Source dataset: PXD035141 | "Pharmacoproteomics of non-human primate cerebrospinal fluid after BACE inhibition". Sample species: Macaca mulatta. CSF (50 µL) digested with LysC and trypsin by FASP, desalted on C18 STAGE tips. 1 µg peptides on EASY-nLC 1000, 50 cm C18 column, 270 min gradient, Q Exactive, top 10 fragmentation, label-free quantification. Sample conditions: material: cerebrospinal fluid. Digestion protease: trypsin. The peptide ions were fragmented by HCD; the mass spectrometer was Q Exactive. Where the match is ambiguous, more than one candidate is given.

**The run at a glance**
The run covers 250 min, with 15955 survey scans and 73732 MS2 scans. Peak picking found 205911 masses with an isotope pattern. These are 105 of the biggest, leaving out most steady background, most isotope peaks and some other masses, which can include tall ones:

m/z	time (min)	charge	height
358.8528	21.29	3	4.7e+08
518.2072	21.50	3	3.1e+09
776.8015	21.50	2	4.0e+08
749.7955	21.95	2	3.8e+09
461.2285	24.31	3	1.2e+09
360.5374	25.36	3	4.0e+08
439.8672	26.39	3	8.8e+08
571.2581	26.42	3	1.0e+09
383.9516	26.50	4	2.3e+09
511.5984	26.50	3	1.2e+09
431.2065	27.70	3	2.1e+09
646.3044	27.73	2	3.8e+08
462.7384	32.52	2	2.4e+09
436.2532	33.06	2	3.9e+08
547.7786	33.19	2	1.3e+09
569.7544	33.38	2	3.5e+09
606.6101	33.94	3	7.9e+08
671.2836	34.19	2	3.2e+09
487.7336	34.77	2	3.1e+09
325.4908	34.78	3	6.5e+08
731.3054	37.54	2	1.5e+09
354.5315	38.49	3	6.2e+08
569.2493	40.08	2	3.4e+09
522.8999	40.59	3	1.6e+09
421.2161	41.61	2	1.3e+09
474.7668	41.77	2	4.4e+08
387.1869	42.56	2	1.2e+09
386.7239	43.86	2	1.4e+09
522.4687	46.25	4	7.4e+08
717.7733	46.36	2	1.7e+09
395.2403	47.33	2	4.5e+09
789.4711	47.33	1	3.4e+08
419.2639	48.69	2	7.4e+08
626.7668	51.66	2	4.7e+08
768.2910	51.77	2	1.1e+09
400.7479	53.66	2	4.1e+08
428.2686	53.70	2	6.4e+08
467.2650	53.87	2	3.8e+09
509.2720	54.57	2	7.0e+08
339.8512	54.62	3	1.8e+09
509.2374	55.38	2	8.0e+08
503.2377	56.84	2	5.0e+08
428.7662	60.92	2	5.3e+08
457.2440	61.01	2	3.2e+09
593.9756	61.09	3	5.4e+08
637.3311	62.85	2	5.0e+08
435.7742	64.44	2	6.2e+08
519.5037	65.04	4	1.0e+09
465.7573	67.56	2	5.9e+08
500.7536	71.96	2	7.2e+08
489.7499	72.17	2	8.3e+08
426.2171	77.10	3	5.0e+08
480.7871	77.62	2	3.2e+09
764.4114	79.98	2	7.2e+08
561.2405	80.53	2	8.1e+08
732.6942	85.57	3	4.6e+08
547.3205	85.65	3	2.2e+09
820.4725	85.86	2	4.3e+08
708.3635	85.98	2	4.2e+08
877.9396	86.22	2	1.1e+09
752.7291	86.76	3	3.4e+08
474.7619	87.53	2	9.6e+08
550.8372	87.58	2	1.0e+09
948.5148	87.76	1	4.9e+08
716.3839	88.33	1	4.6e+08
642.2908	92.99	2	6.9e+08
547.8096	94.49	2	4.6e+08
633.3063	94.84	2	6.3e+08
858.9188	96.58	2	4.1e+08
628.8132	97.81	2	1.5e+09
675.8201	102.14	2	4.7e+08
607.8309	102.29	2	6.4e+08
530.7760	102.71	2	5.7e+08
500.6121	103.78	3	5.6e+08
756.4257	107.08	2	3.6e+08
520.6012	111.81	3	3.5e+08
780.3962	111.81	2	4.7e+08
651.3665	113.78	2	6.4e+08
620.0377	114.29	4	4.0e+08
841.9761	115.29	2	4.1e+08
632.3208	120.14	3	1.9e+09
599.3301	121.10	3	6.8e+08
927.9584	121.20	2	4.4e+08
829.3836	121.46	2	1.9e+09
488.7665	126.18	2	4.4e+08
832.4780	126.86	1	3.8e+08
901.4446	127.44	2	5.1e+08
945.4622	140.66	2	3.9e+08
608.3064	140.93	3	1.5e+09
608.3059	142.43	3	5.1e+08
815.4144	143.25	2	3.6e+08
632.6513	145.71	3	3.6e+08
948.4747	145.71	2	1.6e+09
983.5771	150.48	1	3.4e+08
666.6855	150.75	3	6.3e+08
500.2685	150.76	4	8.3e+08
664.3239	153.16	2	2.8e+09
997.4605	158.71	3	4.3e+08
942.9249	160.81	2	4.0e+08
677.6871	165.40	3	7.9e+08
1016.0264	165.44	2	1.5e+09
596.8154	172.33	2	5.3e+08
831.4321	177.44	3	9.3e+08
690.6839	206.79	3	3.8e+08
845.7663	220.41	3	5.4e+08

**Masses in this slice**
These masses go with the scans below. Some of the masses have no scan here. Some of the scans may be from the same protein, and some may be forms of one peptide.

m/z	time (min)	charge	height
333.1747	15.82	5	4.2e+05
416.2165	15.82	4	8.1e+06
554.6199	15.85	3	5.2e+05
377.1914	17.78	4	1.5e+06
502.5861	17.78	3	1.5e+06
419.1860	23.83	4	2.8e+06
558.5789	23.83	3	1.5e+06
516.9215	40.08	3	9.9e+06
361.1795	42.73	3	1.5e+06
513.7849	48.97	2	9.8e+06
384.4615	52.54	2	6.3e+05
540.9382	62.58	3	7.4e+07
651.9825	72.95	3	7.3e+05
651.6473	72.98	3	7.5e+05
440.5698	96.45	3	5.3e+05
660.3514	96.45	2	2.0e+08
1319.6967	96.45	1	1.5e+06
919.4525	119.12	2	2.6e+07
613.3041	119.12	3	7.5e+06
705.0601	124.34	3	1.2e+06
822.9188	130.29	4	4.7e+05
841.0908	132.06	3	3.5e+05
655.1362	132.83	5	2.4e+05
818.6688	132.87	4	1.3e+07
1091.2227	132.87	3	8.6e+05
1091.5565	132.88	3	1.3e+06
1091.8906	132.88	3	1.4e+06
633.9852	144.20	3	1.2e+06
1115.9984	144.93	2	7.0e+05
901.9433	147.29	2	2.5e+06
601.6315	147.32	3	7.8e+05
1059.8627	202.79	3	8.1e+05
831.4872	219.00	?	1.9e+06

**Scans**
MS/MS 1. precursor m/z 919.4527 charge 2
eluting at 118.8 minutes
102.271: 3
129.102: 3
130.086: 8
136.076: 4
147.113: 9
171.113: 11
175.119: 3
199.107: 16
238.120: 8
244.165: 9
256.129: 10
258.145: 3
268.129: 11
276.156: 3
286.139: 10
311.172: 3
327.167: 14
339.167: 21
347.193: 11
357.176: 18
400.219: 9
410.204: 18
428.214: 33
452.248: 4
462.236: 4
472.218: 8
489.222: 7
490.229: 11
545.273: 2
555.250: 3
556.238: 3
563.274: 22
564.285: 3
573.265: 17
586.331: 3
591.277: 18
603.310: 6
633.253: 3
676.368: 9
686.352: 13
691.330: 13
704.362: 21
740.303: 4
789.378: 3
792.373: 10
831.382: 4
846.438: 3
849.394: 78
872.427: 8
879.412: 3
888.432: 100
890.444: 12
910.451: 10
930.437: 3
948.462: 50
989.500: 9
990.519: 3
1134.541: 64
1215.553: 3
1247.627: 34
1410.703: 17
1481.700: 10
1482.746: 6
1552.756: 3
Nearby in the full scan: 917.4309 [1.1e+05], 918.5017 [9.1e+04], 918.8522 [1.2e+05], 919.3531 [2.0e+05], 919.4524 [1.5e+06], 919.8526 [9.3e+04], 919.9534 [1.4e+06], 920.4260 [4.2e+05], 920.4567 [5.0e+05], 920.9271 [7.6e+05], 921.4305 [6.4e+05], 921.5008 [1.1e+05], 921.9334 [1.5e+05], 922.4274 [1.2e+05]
Plausible peptides:
1) TPSAAYLWVGTGASEAEK (prob. 99%)
Ion assignments: 129.102: y1-H2O; 130.086: y1-NH3; 136.076: imm Y; 147.113: y1; 171.113: a2; 199.107: b2; 238.120: int(PSA-H2O); 256.129: int(PSA); 258.145: a3; 268.129: b3-H2O; 276.156: y2; 286.139: b3; 327.167: int(PSAA); 339.167: b4-H2O; 347.193: y3; 357.176: b4; 400.219: a5; 410.204: b5-H2O; 428.214: b5; 490.229: int(PSAAY); 573.265: b6-H2O; 591.277: b6; 603.310: int(PSAAYL); 676.368: a7; 686.352: b7-H2O; 691.330: y7; 704.362: b7; 792.373: y8; 831.382: y9-H2O; 849.394: y9; 872.427: b8-H2O; 890.444: b8; 910.451: prec-H2O++; 948.462: y10; 989.500: b9; 1134.541: y11; 1247.627: y12; 1410.703: y13; 1552.756: y15

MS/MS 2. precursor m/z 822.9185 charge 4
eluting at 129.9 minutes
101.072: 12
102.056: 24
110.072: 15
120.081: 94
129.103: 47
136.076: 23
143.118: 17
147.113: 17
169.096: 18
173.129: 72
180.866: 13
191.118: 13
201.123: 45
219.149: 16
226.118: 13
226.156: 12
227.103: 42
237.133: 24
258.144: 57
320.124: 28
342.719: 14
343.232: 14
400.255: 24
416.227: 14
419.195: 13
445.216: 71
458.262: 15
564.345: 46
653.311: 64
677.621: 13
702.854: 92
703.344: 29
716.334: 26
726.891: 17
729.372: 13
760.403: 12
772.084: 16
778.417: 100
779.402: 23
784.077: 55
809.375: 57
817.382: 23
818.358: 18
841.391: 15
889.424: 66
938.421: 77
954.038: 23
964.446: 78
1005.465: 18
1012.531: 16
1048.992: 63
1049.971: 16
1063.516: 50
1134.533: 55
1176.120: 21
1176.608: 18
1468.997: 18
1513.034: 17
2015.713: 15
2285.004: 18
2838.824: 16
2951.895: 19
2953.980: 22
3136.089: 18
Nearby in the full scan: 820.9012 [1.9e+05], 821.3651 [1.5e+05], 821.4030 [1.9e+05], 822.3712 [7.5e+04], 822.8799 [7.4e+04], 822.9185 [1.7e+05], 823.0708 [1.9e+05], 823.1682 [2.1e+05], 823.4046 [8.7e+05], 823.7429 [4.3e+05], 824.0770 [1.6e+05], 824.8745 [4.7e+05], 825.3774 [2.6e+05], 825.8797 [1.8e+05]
Plausible peptides:
1) VHVSEEGAEPEAM[+15.9949]LEVLGPKPALPAGTEDTAK (prob. 45%)
2) VHVSEEGAEPEAM[+15.9949]LQVLGPKPALPAGTEDTAK via the M+1 peak (prob. 10%)
3) none of these (prob. 45%)
The fragments do not clearly separate these candidates.
Ion assignments under the best match: 102.056: imm E; 110.072: imm H; 129.103: y1-H2O; 147.113: y1; 201.123: y2-NH3; 226.118: int(PAG); 237.133: b2; 445.216: y9++; 726.891: y15++; 809.375: b8; 889.424: y9; 938.421: b9; 954.038: y19++; 1176.120: y23++

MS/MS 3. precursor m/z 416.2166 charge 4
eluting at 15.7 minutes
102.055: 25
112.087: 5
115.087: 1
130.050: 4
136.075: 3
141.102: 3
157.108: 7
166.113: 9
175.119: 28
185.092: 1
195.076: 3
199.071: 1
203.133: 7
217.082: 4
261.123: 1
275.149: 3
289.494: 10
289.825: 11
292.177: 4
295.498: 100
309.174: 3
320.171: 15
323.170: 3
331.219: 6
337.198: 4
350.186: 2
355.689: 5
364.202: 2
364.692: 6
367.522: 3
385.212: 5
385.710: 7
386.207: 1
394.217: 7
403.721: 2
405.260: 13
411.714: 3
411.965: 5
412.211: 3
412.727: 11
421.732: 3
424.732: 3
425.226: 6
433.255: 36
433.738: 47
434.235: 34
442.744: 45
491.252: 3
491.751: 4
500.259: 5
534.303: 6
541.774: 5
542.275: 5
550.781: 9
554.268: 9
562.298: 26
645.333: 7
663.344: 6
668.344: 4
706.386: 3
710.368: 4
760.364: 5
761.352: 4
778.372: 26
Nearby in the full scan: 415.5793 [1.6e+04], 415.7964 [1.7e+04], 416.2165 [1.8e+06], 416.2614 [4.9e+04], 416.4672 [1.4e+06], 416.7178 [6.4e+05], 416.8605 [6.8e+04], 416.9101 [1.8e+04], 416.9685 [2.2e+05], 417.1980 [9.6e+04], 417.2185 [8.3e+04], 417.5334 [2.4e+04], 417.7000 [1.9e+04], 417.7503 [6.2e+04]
Plausible peptides:
1) RYIETDPANRDRR (prob. 99%)
Ion assignments: 102.055: imm E; 112.087: imm R-NH3; 136.075: imm Y; 157.108: y1-H2O; 166.113: y2++; 175.119: y1; 199.071: int(TD-H2O); 217.082: int(TD); 292.177: a2; 295.498: y7+++; 320.171: b2; 323.170: b5-H2O++; 331.219: y2; 350.186: y5-NH3++; 367.522: y9+++; 385.212: y6-H2O++; 394.217: y6++; 405.260: a3; 411.714: prec-H2O++++; 411.965: prec-NH3++++; 433.255: b3; 433.738: y7-H2O++; 434.235: y7-NH3++; 442.744: y7++; 491.252: y8-H2O++; 500.259: y8++; 534.303: a4; 541.774: y9-H2O++; 542.275: int(NRDR); 550.781: y9++; 554.268: int(PANRD); 562.298: b4; 645.333: b5-H2O; 663.344: b5; 710.368: int(PANRDR); 760.364: b6-H2O; 761.352: b6-NH3; 778.372: b6

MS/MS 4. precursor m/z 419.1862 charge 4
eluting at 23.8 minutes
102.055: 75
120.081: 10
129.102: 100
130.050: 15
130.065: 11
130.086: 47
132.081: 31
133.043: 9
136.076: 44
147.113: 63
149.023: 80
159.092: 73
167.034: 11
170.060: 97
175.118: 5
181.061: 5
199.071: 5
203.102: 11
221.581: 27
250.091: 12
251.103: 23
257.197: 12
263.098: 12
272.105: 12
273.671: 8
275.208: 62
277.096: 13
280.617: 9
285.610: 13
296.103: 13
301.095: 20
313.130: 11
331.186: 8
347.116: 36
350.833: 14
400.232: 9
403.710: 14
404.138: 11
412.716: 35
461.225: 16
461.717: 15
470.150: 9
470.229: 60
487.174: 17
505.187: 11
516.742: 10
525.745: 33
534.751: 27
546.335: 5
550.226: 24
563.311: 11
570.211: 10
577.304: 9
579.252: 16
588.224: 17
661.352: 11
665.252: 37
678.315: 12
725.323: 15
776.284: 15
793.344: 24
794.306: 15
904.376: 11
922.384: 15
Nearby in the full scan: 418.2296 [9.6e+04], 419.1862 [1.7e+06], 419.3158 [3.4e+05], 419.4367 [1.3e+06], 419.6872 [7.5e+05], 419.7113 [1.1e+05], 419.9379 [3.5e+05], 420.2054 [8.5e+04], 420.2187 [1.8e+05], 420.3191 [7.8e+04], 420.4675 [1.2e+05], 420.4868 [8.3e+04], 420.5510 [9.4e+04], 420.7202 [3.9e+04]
Plausible peptides:
1) WC[+57.0215]GTTEDYDRDKK (prob. 99%)
Ion assignments: 102.055: imm E; 129.102: y1-H2O; 130.086: y1-NH3; 133.043: imm C(cam); 136.076: imm Y; 147.113: y1; 159.092: imm W; 203.102: int(TT); 257.197: y2-H2O; 273.671: y4++; 275.208: y2; 331.186: y5++; 347.116: b2; 400.232: int(RDK); 403.710: y6-H2O++; 404.138: b3; 412.716: y6++; 461.225: y7-H2O++; 461.717: y7-NH3++; 470.229: y7++; 487.174: b4-H2O; 505.187: b4; 525.745: y8-H2O++; 534.751: y8++; 546.335: y4; 550.226: int(DYDR); 588.224: b5-H2O

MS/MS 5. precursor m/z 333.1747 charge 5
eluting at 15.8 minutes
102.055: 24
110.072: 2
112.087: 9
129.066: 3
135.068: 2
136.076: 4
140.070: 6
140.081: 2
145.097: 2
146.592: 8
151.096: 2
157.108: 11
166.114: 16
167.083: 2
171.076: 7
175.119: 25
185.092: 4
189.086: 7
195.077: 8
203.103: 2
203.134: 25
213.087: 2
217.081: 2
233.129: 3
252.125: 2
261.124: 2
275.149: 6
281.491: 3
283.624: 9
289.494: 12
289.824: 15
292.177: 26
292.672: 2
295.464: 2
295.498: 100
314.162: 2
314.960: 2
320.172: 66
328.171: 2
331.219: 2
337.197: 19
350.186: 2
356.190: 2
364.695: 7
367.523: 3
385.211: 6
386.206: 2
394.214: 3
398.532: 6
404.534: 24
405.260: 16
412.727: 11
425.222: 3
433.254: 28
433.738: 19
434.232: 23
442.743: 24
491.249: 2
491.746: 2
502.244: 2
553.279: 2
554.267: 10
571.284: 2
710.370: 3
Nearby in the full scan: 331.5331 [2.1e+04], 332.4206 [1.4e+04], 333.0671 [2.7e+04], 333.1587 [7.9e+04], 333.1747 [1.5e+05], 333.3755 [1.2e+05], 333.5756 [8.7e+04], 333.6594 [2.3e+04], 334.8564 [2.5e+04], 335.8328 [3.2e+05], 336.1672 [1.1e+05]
Same neutral mass as scan 3, in a different charge state and at about the same time. The peaks in common include scan 3's b3, y1, y2, y2++, y6++, y7++, y7+++ and y9+++.
Plausible peptides:
1) RYIETDPANRDRR (prob. 85%)
2) none of these (prob. 15%)
Ion assignments: 102.055: imm E; 112.087: imm R-NH3; 136.076: imm Y; 157.108: y1-H2O; 166.114: y2++; 175.119: y1; 185.092: int(DP-CO); 189.086: int(TD-CO); 213.087: int(DP); 217.081: int(TD); 292.177: a2; 292.672: y4-H2O++; 295.498: y7+++; 320.172: b2; 331.219: y2; 350.186: y5-NH3++; 367.523: y9+++; 385.211: y6-H2O++; 394.214: y6++; 405.260: a3; 433.254: b3; 433.738: y7-H2O++; 434.232: y7-NH3++; 442.743: y7++; 491.249: y8-H2O++; 491.746: y8-NH3++; 554.267: int(PANRD); 710.370: int(PANRDR)

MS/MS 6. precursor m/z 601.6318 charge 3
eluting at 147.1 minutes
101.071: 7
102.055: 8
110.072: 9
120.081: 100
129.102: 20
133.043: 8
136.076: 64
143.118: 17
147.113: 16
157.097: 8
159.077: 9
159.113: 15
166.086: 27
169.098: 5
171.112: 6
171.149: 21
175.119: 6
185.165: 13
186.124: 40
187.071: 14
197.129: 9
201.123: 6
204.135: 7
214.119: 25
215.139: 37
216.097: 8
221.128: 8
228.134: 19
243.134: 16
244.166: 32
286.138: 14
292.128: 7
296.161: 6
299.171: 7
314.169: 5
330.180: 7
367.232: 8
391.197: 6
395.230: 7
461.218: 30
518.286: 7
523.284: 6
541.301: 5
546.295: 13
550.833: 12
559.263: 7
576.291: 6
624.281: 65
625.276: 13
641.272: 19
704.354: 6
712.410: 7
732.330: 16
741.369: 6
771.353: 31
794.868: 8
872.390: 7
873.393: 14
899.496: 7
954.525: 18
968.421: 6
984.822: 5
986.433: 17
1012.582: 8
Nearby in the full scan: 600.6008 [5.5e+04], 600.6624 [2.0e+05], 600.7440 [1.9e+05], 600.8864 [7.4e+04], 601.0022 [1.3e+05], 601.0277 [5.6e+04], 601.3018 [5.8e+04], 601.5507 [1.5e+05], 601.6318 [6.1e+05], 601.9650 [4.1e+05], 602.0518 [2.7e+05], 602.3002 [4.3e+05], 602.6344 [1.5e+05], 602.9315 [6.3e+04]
Plausible peptides:
1) ELAVQYLNTFYGC[+57.0215]PK (prob. 99%)
Ion assignments: 101.071: imm Q; 102.055: a1; 120.081: imm F; 129.102: y1-H2O; 133.043: imm C(cam); 136.076: imm Y; 143.118: int(AV-CO); 147.113: y1; 171.112: int(AV); 215.139: a2; 216.097: int(NT); 228.134: int(VQ); 243.134: b2; 244.166: y2; 292.128: int(QY); 296.161: b3-H2O; 299.171: int(AVQ); 314.169: b3; 391.197: int(VQY); 395.230: b4-H2O; 461.218: y4; 523.284: b5-H2O; 541.301: b5; 624.281: y5; 704.354: b6; 771.353: y6; 872.390: y7; 968.421: y8-H2O; 986.433: y8

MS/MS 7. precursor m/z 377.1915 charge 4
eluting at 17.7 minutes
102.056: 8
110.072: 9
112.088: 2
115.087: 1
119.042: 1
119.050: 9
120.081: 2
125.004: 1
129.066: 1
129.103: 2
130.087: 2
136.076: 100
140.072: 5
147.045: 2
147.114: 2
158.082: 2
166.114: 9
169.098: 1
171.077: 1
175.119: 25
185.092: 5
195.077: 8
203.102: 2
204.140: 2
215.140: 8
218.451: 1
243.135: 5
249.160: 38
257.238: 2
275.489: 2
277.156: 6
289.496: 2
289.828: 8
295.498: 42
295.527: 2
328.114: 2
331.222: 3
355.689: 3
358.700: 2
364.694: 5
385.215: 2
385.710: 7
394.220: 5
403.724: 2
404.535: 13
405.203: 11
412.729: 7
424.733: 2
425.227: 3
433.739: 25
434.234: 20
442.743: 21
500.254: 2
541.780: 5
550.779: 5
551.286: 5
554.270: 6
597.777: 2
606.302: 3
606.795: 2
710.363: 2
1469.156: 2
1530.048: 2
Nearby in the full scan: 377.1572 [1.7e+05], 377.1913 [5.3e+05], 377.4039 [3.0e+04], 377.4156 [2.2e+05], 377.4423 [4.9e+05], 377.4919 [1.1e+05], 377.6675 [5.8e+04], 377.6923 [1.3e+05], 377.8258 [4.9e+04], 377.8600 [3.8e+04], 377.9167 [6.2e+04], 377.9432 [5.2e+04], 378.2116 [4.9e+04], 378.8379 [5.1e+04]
Against scan 5, the neutral mass is about 156.10 Da lighter. Shared peaks include that scan's y1, y2, y2++, y6++, y7++ and y7+++. Shifted by that mass: that scan's b3 to 277.156 (b2 here).
Plausible peptides:
1) YIETDPANRDRR (prob. 99%)
Ion assignments: 102.056: imm E; 112.088: imm R-NH3; 136.076: imm Y; 166.114: y2++; 169.098: int(PA); 175.119: y1; 215.140: int(IE-CO); 243.135: int(IE); 249.160: a2; 277.156: b2; 295.498: y7+++; 331.222: y2; 358.700: y5++; 385.215: y6-H2O++; 385.710: y6-NH3++; 394.220: y6++; 433.739: y7-H2O++; 434.234: y7-NH3++; 442.743: y7++; 500.254: y8++; 541.780: y9-H2O++; 550.779: y9++; 551.286: y9++ iso1; 554.270: int(PANRD); 606.302: y10-H2O++; 606.795: y10-NH3++

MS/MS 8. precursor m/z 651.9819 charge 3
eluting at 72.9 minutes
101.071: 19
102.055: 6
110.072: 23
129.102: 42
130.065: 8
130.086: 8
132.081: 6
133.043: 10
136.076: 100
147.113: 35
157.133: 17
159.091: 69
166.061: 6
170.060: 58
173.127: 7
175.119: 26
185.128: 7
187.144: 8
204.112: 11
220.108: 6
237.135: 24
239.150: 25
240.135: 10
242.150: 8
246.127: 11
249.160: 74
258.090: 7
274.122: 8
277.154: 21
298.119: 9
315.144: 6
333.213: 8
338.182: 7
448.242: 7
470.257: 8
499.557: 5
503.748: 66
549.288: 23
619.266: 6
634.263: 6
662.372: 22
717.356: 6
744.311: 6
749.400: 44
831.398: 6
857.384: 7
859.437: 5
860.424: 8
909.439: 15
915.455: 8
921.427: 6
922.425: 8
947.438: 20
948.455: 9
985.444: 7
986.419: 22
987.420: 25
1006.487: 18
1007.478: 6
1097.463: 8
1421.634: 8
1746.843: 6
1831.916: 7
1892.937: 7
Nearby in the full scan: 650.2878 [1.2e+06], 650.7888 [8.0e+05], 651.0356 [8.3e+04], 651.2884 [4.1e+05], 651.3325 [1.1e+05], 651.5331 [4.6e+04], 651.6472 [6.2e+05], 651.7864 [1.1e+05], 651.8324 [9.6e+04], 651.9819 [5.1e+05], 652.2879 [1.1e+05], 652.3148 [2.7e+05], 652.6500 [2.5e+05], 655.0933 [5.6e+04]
Plausible peptides:
1) YLQKPDDSPC[+57.0215]SITDSVK via the M+1 peak (prob. 99%)
Ion assignments: 101.071: imm Q; 129.102: y1-H2O; 130.086: y1-NH3; 133.043: imm C(cam); 136.076: imm Y; 147.113: y1; 242.150: int(LQ); 249.160: a2; 258.090: int(PC[+57.0215]); 277.154: b2; 333.213: y3; 448.242: y4; 503.748: y9++; 549.288: y5; 662.372: y6; 749.400: y7; 909.439: y8; 1006.487: y9

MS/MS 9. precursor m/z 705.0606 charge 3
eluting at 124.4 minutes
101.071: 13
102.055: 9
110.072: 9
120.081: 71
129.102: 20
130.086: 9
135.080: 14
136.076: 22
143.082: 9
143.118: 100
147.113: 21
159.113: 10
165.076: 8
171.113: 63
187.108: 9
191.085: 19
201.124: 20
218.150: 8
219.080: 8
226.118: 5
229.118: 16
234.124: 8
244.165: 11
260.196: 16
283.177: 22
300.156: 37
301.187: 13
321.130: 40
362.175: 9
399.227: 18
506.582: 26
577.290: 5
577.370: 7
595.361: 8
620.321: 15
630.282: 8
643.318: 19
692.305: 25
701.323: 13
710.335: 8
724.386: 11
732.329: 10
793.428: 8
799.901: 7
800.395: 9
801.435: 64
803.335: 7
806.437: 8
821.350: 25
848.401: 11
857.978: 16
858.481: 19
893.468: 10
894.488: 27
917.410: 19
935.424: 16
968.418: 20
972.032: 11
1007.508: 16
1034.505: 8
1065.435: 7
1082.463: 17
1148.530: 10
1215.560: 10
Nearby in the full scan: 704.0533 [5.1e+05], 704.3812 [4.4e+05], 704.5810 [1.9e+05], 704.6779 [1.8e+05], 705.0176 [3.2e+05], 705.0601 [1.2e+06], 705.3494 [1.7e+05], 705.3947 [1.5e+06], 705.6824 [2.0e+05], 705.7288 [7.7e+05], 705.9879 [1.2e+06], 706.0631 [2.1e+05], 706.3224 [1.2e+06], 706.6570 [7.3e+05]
Plausible peptides:
1) AVEVLPK[+57.0215]AGALNSNDAFVLK (prob. 65%)
2) none of these (prob. 35%)
Ion assignments: 102.055: imm E; 120.081: imm F; 129.102: y1-H2O; 130.086: y1-NH3; 143.118: a2; 147.113: y1; 171.113: b2; 201.124: int(VE-CO); 229.118: int(VE); 260.196: y2; 283.177: int(PK[+57.0215]); 300.156: b3; 399.227: b4; 577.370: y5; 801.435: y15++; 806.437: y7; 857.978: y16++; 858.481: y16++ iso1; 893.468: y8; 972.032: y18++; 1007.508: y9

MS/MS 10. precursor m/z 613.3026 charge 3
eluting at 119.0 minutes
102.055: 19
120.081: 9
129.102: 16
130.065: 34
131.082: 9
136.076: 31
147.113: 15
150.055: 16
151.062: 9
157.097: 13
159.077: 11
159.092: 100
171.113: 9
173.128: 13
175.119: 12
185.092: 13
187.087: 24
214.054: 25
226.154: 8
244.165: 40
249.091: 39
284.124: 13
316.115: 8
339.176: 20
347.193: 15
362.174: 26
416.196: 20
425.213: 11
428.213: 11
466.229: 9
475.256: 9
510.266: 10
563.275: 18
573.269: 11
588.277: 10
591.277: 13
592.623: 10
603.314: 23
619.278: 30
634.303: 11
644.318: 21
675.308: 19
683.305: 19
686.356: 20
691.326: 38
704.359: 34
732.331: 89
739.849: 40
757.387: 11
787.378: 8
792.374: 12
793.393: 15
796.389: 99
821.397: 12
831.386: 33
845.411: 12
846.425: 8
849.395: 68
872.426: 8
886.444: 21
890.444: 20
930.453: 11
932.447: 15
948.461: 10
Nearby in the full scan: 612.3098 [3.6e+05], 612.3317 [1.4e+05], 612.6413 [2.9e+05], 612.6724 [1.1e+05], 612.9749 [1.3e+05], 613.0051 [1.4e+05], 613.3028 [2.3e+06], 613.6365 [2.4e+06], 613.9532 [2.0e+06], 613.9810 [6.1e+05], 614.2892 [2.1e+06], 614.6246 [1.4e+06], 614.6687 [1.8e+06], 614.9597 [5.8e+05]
Same neutral mass as scan 1, in a different charge state and at about the same time. The peaks in common include that scan's b7, b8, y1, y3, y7, y8, y9 and y10.
Plausible peptides:
1) TPSAAYLWVGTGASEAEK (prob. 99%)
Ion assignments: 102.055: imm E; 129.102: y1-H2O; 136.076: imm Y; 147.113: y1; 159.092: imm W; 171.113: a2; 347.193: y3; 416.196: y9-H2O++; 428.213: b5; 466.229: y10-NH3++; 563.275: y5; 573.269: b6-H2O; 591.277: b6; 603.314: int(PSAAYL); 634.303: y6; 686.356: b7-H2O; 691.326: y7; 704.359: b7; 792.374: y8; 831.386: y9-H2O; 849.395: y9; 872.426: b8-H2O; 890.444: b8; 930.453: y10-H2O; 948.461: y10

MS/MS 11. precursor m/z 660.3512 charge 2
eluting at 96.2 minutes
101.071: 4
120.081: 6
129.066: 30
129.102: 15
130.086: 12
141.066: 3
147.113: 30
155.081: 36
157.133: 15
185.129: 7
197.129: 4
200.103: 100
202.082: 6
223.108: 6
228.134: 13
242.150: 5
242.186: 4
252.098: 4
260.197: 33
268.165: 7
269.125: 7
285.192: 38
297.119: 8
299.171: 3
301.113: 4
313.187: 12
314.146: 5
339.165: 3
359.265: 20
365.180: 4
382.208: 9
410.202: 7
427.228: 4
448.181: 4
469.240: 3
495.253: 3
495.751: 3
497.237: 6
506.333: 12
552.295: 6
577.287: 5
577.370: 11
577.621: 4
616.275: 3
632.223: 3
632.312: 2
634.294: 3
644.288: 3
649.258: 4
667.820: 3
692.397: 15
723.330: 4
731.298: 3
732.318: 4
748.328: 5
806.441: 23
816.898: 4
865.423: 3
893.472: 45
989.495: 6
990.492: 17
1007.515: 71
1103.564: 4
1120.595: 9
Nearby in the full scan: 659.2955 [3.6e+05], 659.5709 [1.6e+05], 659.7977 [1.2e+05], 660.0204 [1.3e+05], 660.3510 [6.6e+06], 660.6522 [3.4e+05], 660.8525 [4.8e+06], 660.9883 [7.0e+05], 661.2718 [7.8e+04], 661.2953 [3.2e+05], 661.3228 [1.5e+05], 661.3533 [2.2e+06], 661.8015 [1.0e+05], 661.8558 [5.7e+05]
Plausible peptides:
1) AGALNSNDAFVLK (prob. 99%)
Ion assignments: 101.071: a2; 120.081: imm F; 129.066: b2; 129.102: y1-H2O; 130.086: y1-NH3; 147.113: y1; 157.133: int(AL-CO); 185.129: int(AL); 200.103: b3; 202.082: int(NS); 228.134: int(LN); 242.150: int(GAL); 242.186: y2-H2O; 260.197: y2; 285.192: a4; 299.171: int(ALN); 301.113: int(NDA); 313.187: b4; 359.265: y3; 410.202: b5-NH3; 427.228: b5; 448.181: int(NDAF); 495.253: y9-H2O++; 495.751: y9-NH3++; 497.237: b6-NH3; 506.333: y4; 552.295: y10-NH3++; 577.370: y5; 692.397: y6; 806.441: y7; 893.472: y8; 990.492: y9-NH3; 1007.515: y9; 1103.564: y10-NH3; 1120.595: y10

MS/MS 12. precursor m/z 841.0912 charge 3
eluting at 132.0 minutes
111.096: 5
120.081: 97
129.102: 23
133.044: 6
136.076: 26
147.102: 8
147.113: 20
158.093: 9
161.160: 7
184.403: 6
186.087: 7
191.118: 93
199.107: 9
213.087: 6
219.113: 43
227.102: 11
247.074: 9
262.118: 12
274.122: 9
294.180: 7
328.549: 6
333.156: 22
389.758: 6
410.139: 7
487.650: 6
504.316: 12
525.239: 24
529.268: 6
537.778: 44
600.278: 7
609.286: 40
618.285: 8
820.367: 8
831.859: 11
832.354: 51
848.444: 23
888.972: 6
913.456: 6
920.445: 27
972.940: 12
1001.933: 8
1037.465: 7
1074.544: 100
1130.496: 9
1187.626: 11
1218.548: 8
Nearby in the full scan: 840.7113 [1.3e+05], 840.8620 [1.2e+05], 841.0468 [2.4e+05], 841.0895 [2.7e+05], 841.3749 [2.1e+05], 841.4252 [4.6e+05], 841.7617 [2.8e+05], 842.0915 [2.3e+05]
Plausible peptides:
1) MDYPK[+57.0215]QTQVSVLPEGGETPLFK (prob. 70%)
2) none of these (prob. 30%)
Ion assignments: 120.081: imm F; 129.102: y1-H2O; 136.076: imm Y; 147.113: y1; 199.107: int(TP); 227.102: int(PE); 247.074: b2; 294.180: y2; 410.139: b3; 504.316: y4; 525.239: b8++; 529.268: y10-NH3++; 537.778: y10++; 609.286: b10-H2O++; 618.285: b10++; 820.367: b6; 848.444: y8; 1074.544: y10; 1187.626: y11; 1218.548: b10-NH3

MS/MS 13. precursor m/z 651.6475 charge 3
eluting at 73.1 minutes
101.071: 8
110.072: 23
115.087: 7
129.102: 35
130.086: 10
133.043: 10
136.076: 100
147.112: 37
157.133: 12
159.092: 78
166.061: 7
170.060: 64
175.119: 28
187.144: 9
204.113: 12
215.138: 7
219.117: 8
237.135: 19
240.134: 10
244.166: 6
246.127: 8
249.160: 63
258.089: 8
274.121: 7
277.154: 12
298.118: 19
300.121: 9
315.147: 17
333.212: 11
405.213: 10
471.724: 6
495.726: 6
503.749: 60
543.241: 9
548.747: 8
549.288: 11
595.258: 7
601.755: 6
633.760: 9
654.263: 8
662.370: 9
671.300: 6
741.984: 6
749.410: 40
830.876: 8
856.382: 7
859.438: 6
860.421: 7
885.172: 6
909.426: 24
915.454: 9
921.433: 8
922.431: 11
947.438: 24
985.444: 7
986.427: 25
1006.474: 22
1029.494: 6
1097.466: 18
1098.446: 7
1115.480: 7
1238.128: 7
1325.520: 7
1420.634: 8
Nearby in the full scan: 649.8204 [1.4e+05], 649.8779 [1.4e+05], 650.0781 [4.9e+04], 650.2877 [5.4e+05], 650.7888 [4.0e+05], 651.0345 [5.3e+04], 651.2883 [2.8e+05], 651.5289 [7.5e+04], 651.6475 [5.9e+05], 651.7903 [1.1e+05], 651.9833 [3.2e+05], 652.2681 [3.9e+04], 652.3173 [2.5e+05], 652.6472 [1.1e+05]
Plausible peptides:
1) YLQKPDDSPC[+57.0215]SITDSVK (prob. 99%)
Ion assignments: 101.071: imm Q; 129.102: y1-H2O; 130.086: y1-NH3; 133.043: imm C(cam); 136.076: imm Y; 147.112: y1; 187.144: int(IT-CO); 215.138: int(IT); 249.160: a2; 258.089: int(PC[+57.0215]); 277.154: b2; 333.212: y3; 405.213: b3; 503.749: y9++; 549.288: y5; 662.370: y6; 749.410: y7; 860.421: b7; 909.426: y8; 947.438: b8; 1006.474: y9; 1420.634: y13

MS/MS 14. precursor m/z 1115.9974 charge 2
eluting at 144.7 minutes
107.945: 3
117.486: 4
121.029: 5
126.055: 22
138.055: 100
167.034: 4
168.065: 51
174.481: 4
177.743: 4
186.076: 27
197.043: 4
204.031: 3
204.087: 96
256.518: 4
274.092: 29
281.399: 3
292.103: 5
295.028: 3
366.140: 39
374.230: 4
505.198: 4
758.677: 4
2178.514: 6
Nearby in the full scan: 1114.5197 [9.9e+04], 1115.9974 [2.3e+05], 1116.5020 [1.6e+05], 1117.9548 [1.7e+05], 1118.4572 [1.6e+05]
Plausible peptides: none found

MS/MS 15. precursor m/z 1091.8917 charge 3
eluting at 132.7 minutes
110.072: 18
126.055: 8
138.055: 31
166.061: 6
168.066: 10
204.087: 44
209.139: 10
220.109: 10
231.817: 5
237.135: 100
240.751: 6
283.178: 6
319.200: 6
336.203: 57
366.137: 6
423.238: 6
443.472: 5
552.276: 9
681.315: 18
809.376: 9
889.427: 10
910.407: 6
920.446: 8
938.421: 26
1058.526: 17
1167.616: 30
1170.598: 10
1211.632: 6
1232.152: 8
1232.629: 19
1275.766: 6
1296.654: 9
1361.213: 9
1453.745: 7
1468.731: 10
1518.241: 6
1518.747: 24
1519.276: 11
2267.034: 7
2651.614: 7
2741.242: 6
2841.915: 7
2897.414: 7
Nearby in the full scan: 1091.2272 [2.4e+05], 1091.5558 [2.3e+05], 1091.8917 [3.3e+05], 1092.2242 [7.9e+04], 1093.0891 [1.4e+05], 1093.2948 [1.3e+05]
Plausible peptides:
1) VHVSEEGAEPEAMLQVLGPKPALPAGTEDTAK via the M+2 peak (prob. 90%)
Ion assignments: 110.072: imm H; 209.139: a2; 237.135: b2; 283.178: int(GPK); 319.200: y3; 336.203: b3; 423.238: b4; 552.276: b5; 681.315: b6; 809.376: b8; 889.427: y9; 938.421: b9; 1167.616: y23++; 1170.598: y12; 1232.152: y24++; 1468.731: y29++; 1518.241: y30++; 1518.747: b30-H2O++

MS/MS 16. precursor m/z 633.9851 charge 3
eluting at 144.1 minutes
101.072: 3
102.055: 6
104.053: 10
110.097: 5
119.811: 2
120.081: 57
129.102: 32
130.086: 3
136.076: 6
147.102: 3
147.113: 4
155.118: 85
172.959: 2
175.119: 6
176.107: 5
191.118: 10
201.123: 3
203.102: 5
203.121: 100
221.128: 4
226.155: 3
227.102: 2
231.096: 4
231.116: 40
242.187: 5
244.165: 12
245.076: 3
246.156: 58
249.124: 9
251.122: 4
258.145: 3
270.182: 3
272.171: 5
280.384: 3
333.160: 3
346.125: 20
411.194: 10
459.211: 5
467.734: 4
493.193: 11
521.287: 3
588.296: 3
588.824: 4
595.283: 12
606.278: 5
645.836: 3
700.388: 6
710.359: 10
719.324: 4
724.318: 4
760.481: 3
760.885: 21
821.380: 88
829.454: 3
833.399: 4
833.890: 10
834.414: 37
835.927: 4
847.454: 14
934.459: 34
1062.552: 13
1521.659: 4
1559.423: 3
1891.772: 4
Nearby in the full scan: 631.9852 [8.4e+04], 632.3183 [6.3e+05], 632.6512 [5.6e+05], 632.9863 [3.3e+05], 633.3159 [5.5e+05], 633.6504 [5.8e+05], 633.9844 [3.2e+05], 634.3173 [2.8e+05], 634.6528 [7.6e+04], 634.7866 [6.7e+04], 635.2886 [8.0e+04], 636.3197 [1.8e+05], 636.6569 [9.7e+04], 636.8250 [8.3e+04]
Plausible peptides:
1) VMFTEDLKLPESFDAR via the M+2 peak (prob. 99%)
Ion assignments: 102.055: imm E; 104.053: imm M; 120.081: imm F; 175.119: y1; 203.102: int(TE-CO); 203.121: a2; 221.128: int(FT-CO); 227.102: int(PE); 231.096: int(TE); 231.116: b2; 242.187: int(LK); 245.076: int(ED); 246.156: y2; 249.124: int(FT); 346.125: int(TED); 411.194: y7++; 459.211: int(TEDL); 467.734: y8++; 493.193: int(FTED); 595.283: y5; 645.836: y11++; 710.359: y12++; 724.318: y6; 760.885: y13++; 821.380: y7; 834.414: y14++; 934.459: y8; 1062.552: y9

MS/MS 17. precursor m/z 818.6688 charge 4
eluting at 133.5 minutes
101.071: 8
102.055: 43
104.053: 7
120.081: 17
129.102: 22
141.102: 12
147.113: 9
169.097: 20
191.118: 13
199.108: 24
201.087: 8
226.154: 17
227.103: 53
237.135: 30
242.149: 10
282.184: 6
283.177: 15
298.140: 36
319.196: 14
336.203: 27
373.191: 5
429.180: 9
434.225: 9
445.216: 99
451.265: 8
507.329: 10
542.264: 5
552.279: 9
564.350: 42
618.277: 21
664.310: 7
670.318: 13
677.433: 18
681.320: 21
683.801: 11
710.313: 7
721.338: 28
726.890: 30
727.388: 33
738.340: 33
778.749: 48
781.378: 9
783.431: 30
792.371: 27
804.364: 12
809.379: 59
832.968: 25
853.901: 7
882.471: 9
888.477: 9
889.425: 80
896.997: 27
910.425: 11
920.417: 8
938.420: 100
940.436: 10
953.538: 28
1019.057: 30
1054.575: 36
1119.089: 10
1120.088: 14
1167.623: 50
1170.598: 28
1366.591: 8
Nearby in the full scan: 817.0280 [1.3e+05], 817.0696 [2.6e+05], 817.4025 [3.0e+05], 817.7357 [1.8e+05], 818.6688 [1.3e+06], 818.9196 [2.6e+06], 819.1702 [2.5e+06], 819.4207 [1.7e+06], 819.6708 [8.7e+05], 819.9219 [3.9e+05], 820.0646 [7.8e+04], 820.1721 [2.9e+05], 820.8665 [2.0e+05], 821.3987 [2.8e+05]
Plausible peptides:
1) VHVSEEGAEPEAMLQVLGPKPALPAGTEDTAK (prob. 99%)
Ion assignments: 101.071: imm Q; 102.055: imm E; 104.053: imm M; 129.102: y1-H2O; 141.102: int(PA-CO); 147.113: y1; 169.097: int(PA); 199.108: int(EP-CO); 201.087: int(AE); 226.154: int(PK); 227.103: int(EP); 237.135: b2; 242.149: int(LQ); 283.177: int(GPK); 298.140: int(AEP); 319.196: y3; 336.203: b3; 373.191: int(MLQ); 429.180: int(PEAM); 434.225: y4; 445.216: y9++; 507.329: int(PKPAL); 542.264: int(PEAML); 552.279: b5; 618.277: b12++; 664.310: y6; 670.318: int(PEAMLQ); 681.320: b6; 683.801: b13++; 721.338: y7; 726.890: y15++; 727.388: y15++ iso1; 738.340: b7; 778.749: y23+++; 783.431: y16++; 792.371: y8; 804.364: b15++; 809.379: b8; 832.968: y17++; 853.901: b16++; 888.477: y18-NH3++; 889.425: y9; 896.997: y18++; 910.425: a9; 920.417: b9-H2O; 938.420: b9; 953.538: y19++; 1019.057: y20++; 1054.575: y21++; 1119.089: y22++; 1167.623: y23++; 1170.598: y12; 1366.591: b13

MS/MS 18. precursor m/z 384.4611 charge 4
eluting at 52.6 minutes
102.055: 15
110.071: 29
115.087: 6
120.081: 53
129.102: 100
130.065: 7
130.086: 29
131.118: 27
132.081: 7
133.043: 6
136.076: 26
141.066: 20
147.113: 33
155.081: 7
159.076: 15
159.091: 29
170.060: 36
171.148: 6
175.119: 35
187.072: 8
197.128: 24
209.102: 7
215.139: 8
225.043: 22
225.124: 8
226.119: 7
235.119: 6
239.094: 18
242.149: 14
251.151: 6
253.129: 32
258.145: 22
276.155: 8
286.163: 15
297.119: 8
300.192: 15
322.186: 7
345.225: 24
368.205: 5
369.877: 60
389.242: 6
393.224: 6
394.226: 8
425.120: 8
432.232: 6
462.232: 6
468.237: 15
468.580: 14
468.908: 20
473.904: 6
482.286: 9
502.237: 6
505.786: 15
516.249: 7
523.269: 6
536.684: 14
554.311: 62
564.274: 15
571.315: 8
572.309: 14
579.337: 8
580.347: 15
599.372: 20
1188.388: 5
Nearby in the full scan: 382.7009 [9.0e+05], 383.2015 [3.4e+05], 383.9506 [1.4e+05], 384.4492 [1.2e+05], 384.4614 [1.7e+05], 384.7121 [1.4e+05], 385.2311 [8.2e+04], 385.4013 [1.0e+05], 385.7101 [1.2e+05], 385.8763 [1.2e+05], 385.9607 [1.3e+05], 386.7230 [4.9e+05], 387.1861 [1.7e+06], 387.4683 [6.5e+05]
Plausible peptides:
1) LQADPQRFPHGIR (prob. 95%)
Ion assignments: 110.071: imm H; 120.081: imm F; 175.119: y1; 225.124: b2-NH3; 242.149: b2; 345.225: y3; 369.877: y9+++; 482.286: y4; 505.786: y8++; 554.311: y9++; 579.337: y5

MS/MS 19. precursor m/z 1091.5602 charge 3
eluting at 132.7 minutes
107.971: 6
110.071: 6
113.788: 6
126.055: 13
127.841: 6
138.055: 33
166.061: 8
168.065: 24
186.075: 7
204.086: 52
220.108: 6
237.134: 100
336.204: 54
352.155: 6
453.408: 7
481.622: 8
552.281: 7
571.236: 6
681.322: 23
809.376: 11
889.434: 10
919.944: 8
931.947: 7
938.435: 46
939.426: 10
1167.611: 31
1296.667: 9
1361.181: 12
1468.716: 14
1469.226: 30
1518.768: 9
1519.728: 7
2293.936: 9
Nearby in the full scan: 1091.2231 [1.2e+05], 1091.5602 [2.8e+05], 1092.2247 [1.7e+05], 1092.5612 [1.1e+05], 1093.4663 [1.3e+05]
Plausible peptides:
1) VHVSEEGAEPEAMLEVLGPKPALPAGTEDTAK (prob. 60%)
2) none of these (prob. 40%)
Ion assignments: 110.071: imm H; 237.134: b2; 336.204: b3; 552.281: b5; 571.236: int(PAGTED); 681.322: b6; 809.376: b8; 889.434: y9; 938.435: b9; 1296.667: y26++; 1361.181: y27++; 1468.716: b29-H2O++; 1469.226: y29++; 1518.768: y30++; 1519.728: b30-NH3++

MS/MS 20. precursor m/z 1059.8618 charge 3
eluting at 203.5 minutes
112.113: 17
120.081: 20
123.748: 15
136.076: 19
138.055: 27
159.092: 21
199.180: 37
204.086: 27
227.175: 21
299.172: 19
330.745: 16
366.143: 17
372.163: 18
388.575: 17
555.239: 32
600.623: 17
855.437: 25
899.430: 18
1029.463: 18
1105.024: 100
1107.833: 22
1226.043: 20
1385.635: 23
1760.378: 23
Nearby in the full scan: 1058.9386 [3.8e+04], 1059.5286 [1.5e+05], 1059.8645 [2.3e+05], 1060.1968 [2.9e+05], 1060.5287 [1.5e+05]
Plausible peptides:
1) LIADAWNAIPDNLDAVVDLQGSGHSYFFK via the M+1 peak (prob. 60%)
2) none of these (prob. 40%)
Ion assignments: 120.081: imm F; 136.076: imm Y; 159.092: imm W; 199.180: a2; 227.175: b2; 372.163: int(AWN); 555.239: int(PDNLD); 855.437: b8; 1029.463: y9; 1105.024: y20++; 1385.635: y12

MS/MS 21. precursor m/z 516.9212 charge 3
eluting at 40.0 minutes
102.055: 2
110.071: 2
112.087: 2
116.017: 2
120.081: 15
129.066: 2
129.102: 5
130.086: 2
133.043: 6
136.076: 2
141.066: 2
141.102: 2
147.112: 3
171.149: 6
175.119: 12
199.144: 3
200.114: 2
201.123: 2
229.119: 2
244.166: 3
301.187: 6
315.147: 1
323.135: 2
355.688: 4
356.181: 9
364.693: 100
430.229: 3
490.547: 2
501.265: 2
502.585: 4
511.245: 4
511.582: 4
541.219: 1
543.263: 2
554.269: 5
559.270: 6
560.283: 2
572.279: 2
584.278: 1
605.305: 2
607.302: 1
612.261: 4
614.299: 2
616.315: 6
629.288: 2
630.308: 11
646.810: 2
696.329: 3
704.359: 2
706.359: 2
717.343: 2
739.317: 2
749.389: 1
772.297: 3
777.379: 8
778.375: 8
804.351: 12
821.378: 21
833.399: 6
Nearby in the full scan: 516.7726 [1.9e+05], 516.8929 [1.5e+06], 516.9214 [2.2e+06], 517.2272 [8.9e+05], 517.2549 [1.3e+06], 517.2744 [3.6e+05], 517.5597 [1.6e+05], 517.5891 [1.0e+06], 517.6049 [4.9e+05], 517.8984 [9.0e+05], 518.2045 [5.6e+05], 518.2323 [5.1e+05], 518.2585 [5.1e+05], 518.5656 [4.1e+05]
Plausible peptides:
1) [+43.0058]-RYIETDPANRDR (prob. 85%)
2) none of these (prob. 15%)
Ion assignments: 102.055: imm E; 112.087: imm R-NH3; 136.076: imm Y; 175.119: y1; 200.114: b1; 355.688: y6-H2O++; 356.181: y6-NH3++; 364.693: y6++; 511.245: prec-NH3+++; 511.582: prec-NH3+++ iso1; 543.263: y4-NH3; 554.269: int(PANRD); 560.283: y4; 605.305: b4; 614.299: y5-NH3; 630.308: b10++; 706.359: b5; 804.351: b6-NH3; 821.378: b6

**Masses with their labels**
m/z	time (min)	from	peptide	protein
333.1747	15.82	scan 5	RYIETDPANRDRR	GSN
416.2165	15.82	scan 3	RYIETDPANRDRR	GSN
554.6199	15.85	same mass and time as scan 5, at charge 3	RYIETDPANRDRR	GSN
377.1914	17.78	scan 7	YIETDPANRDRR	GSN
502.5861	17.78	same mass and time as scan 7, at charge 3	YIETDPANRDRR	GSN
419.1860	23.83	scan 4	WC[+57.0215]GTTEDYDRDKK	MMP2
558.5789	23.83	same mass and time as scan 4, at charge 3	WC[+57.0215]GTTEDYDRDKK	MMP2
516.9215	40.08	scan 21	[+43.0058]-RYIETDPANRDR	GSN
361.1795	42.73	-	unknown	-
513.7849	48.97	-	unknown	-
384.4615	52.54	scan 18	LQADPQRFPHGIR	GLA
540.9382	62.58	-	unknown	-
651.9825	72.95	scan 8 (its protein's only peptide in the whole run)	YLQKPDDSPC[+57.0215]SITDSVK via the M+1 peak	ABI3BP (rests on one peptide)
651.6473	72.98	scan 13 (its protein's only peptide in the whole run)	YLQKPDDSPC[+57.0215]SITDSVK	ABI3BP (rests on one peptide)
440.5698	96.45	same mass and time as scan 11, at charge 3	AGALNSNDAFVLK	GSN
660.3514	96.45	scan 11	AGALNSNDAFVLK	GSN
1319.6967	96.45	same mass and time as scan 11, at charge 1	AGALNSNDAFVLK	GSN
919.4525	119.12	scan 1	TPSAAYLWVGTGASEAEK	GSN
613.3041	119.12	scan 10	TPSAAYLWVGTGASEAEK	GSN
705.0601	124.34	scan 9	AVEVLPK[+57.0215]AGALNSNDAFVLK (uncertain)	GSN, if the peptide is right
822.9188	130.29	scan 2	VHVSEEGAEPEAM[+15.9949]LEVLGPKPALPAGTEDTAK (only a guess)	GSN of Bos taurus, a contaminant, if the peptide is right
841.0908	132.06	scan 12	MDYPK[+57.0215]QTQVSVLPEGGETPLFK (uncertain)	GSN, if the peptide is right
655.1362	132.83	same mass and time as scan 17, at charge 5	VHVSEEGAEPEAMLQVLGPKPALPAGTEDTAK	GSN
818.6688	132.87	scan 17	VHVSEEGAEPEAMLQVLGPKPALPAGTEDTAK	GSN
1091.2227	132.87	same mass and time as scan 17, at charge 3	VHVSEEGAEPEAMLQVLGPKPALPAGTEDTAK	GSN
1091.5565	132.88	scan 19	VHVSEEGAEPEAMLEVLGPKPALPAGTEDTAK (uncertain)	GSN of Bos taurus, a contaminant, if the peptide is right
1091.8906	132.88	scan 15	VHVSEEGAEPEAMLQVLGPKPALPAGTEDTAK via the M+2 peak	GSN
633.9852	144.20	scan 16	VMFTEDLKLPESFDAR via the M+2 peak	CTSB
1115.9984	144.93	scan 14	unknown	-
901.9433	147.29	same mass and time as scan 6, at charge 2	ELAVQYLNTFYGC[+57.0215]PK	MMP2
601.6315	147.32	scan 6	ELAVQYLNTFYGC[+57.0215]PK	MMP2
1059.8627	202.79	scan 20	LIADAWNAIPDNLDAVVDLQGSGHSYFFK via the M+1 peak (uncertain)	MMP2, if the peptide is right
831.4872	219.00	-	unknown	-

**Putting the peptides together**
- Scans 1, 3, 5, 7, 10, 11, 15, 17 and 21: 6 peptides of Gelsolin (GSN, F7HP21). These scans cover residues 285-316, 612-642 and 756-768 of its 809 residues. Scans 9 and 12 may belong here too.
- Scans 4 and 6: 2 peptides of 72 kDa type IV collagenase (MMP2, H9Z1R6). These scans cover residues 48-62 and 316-328 of its 660 residues. Scan 20 may belong here too.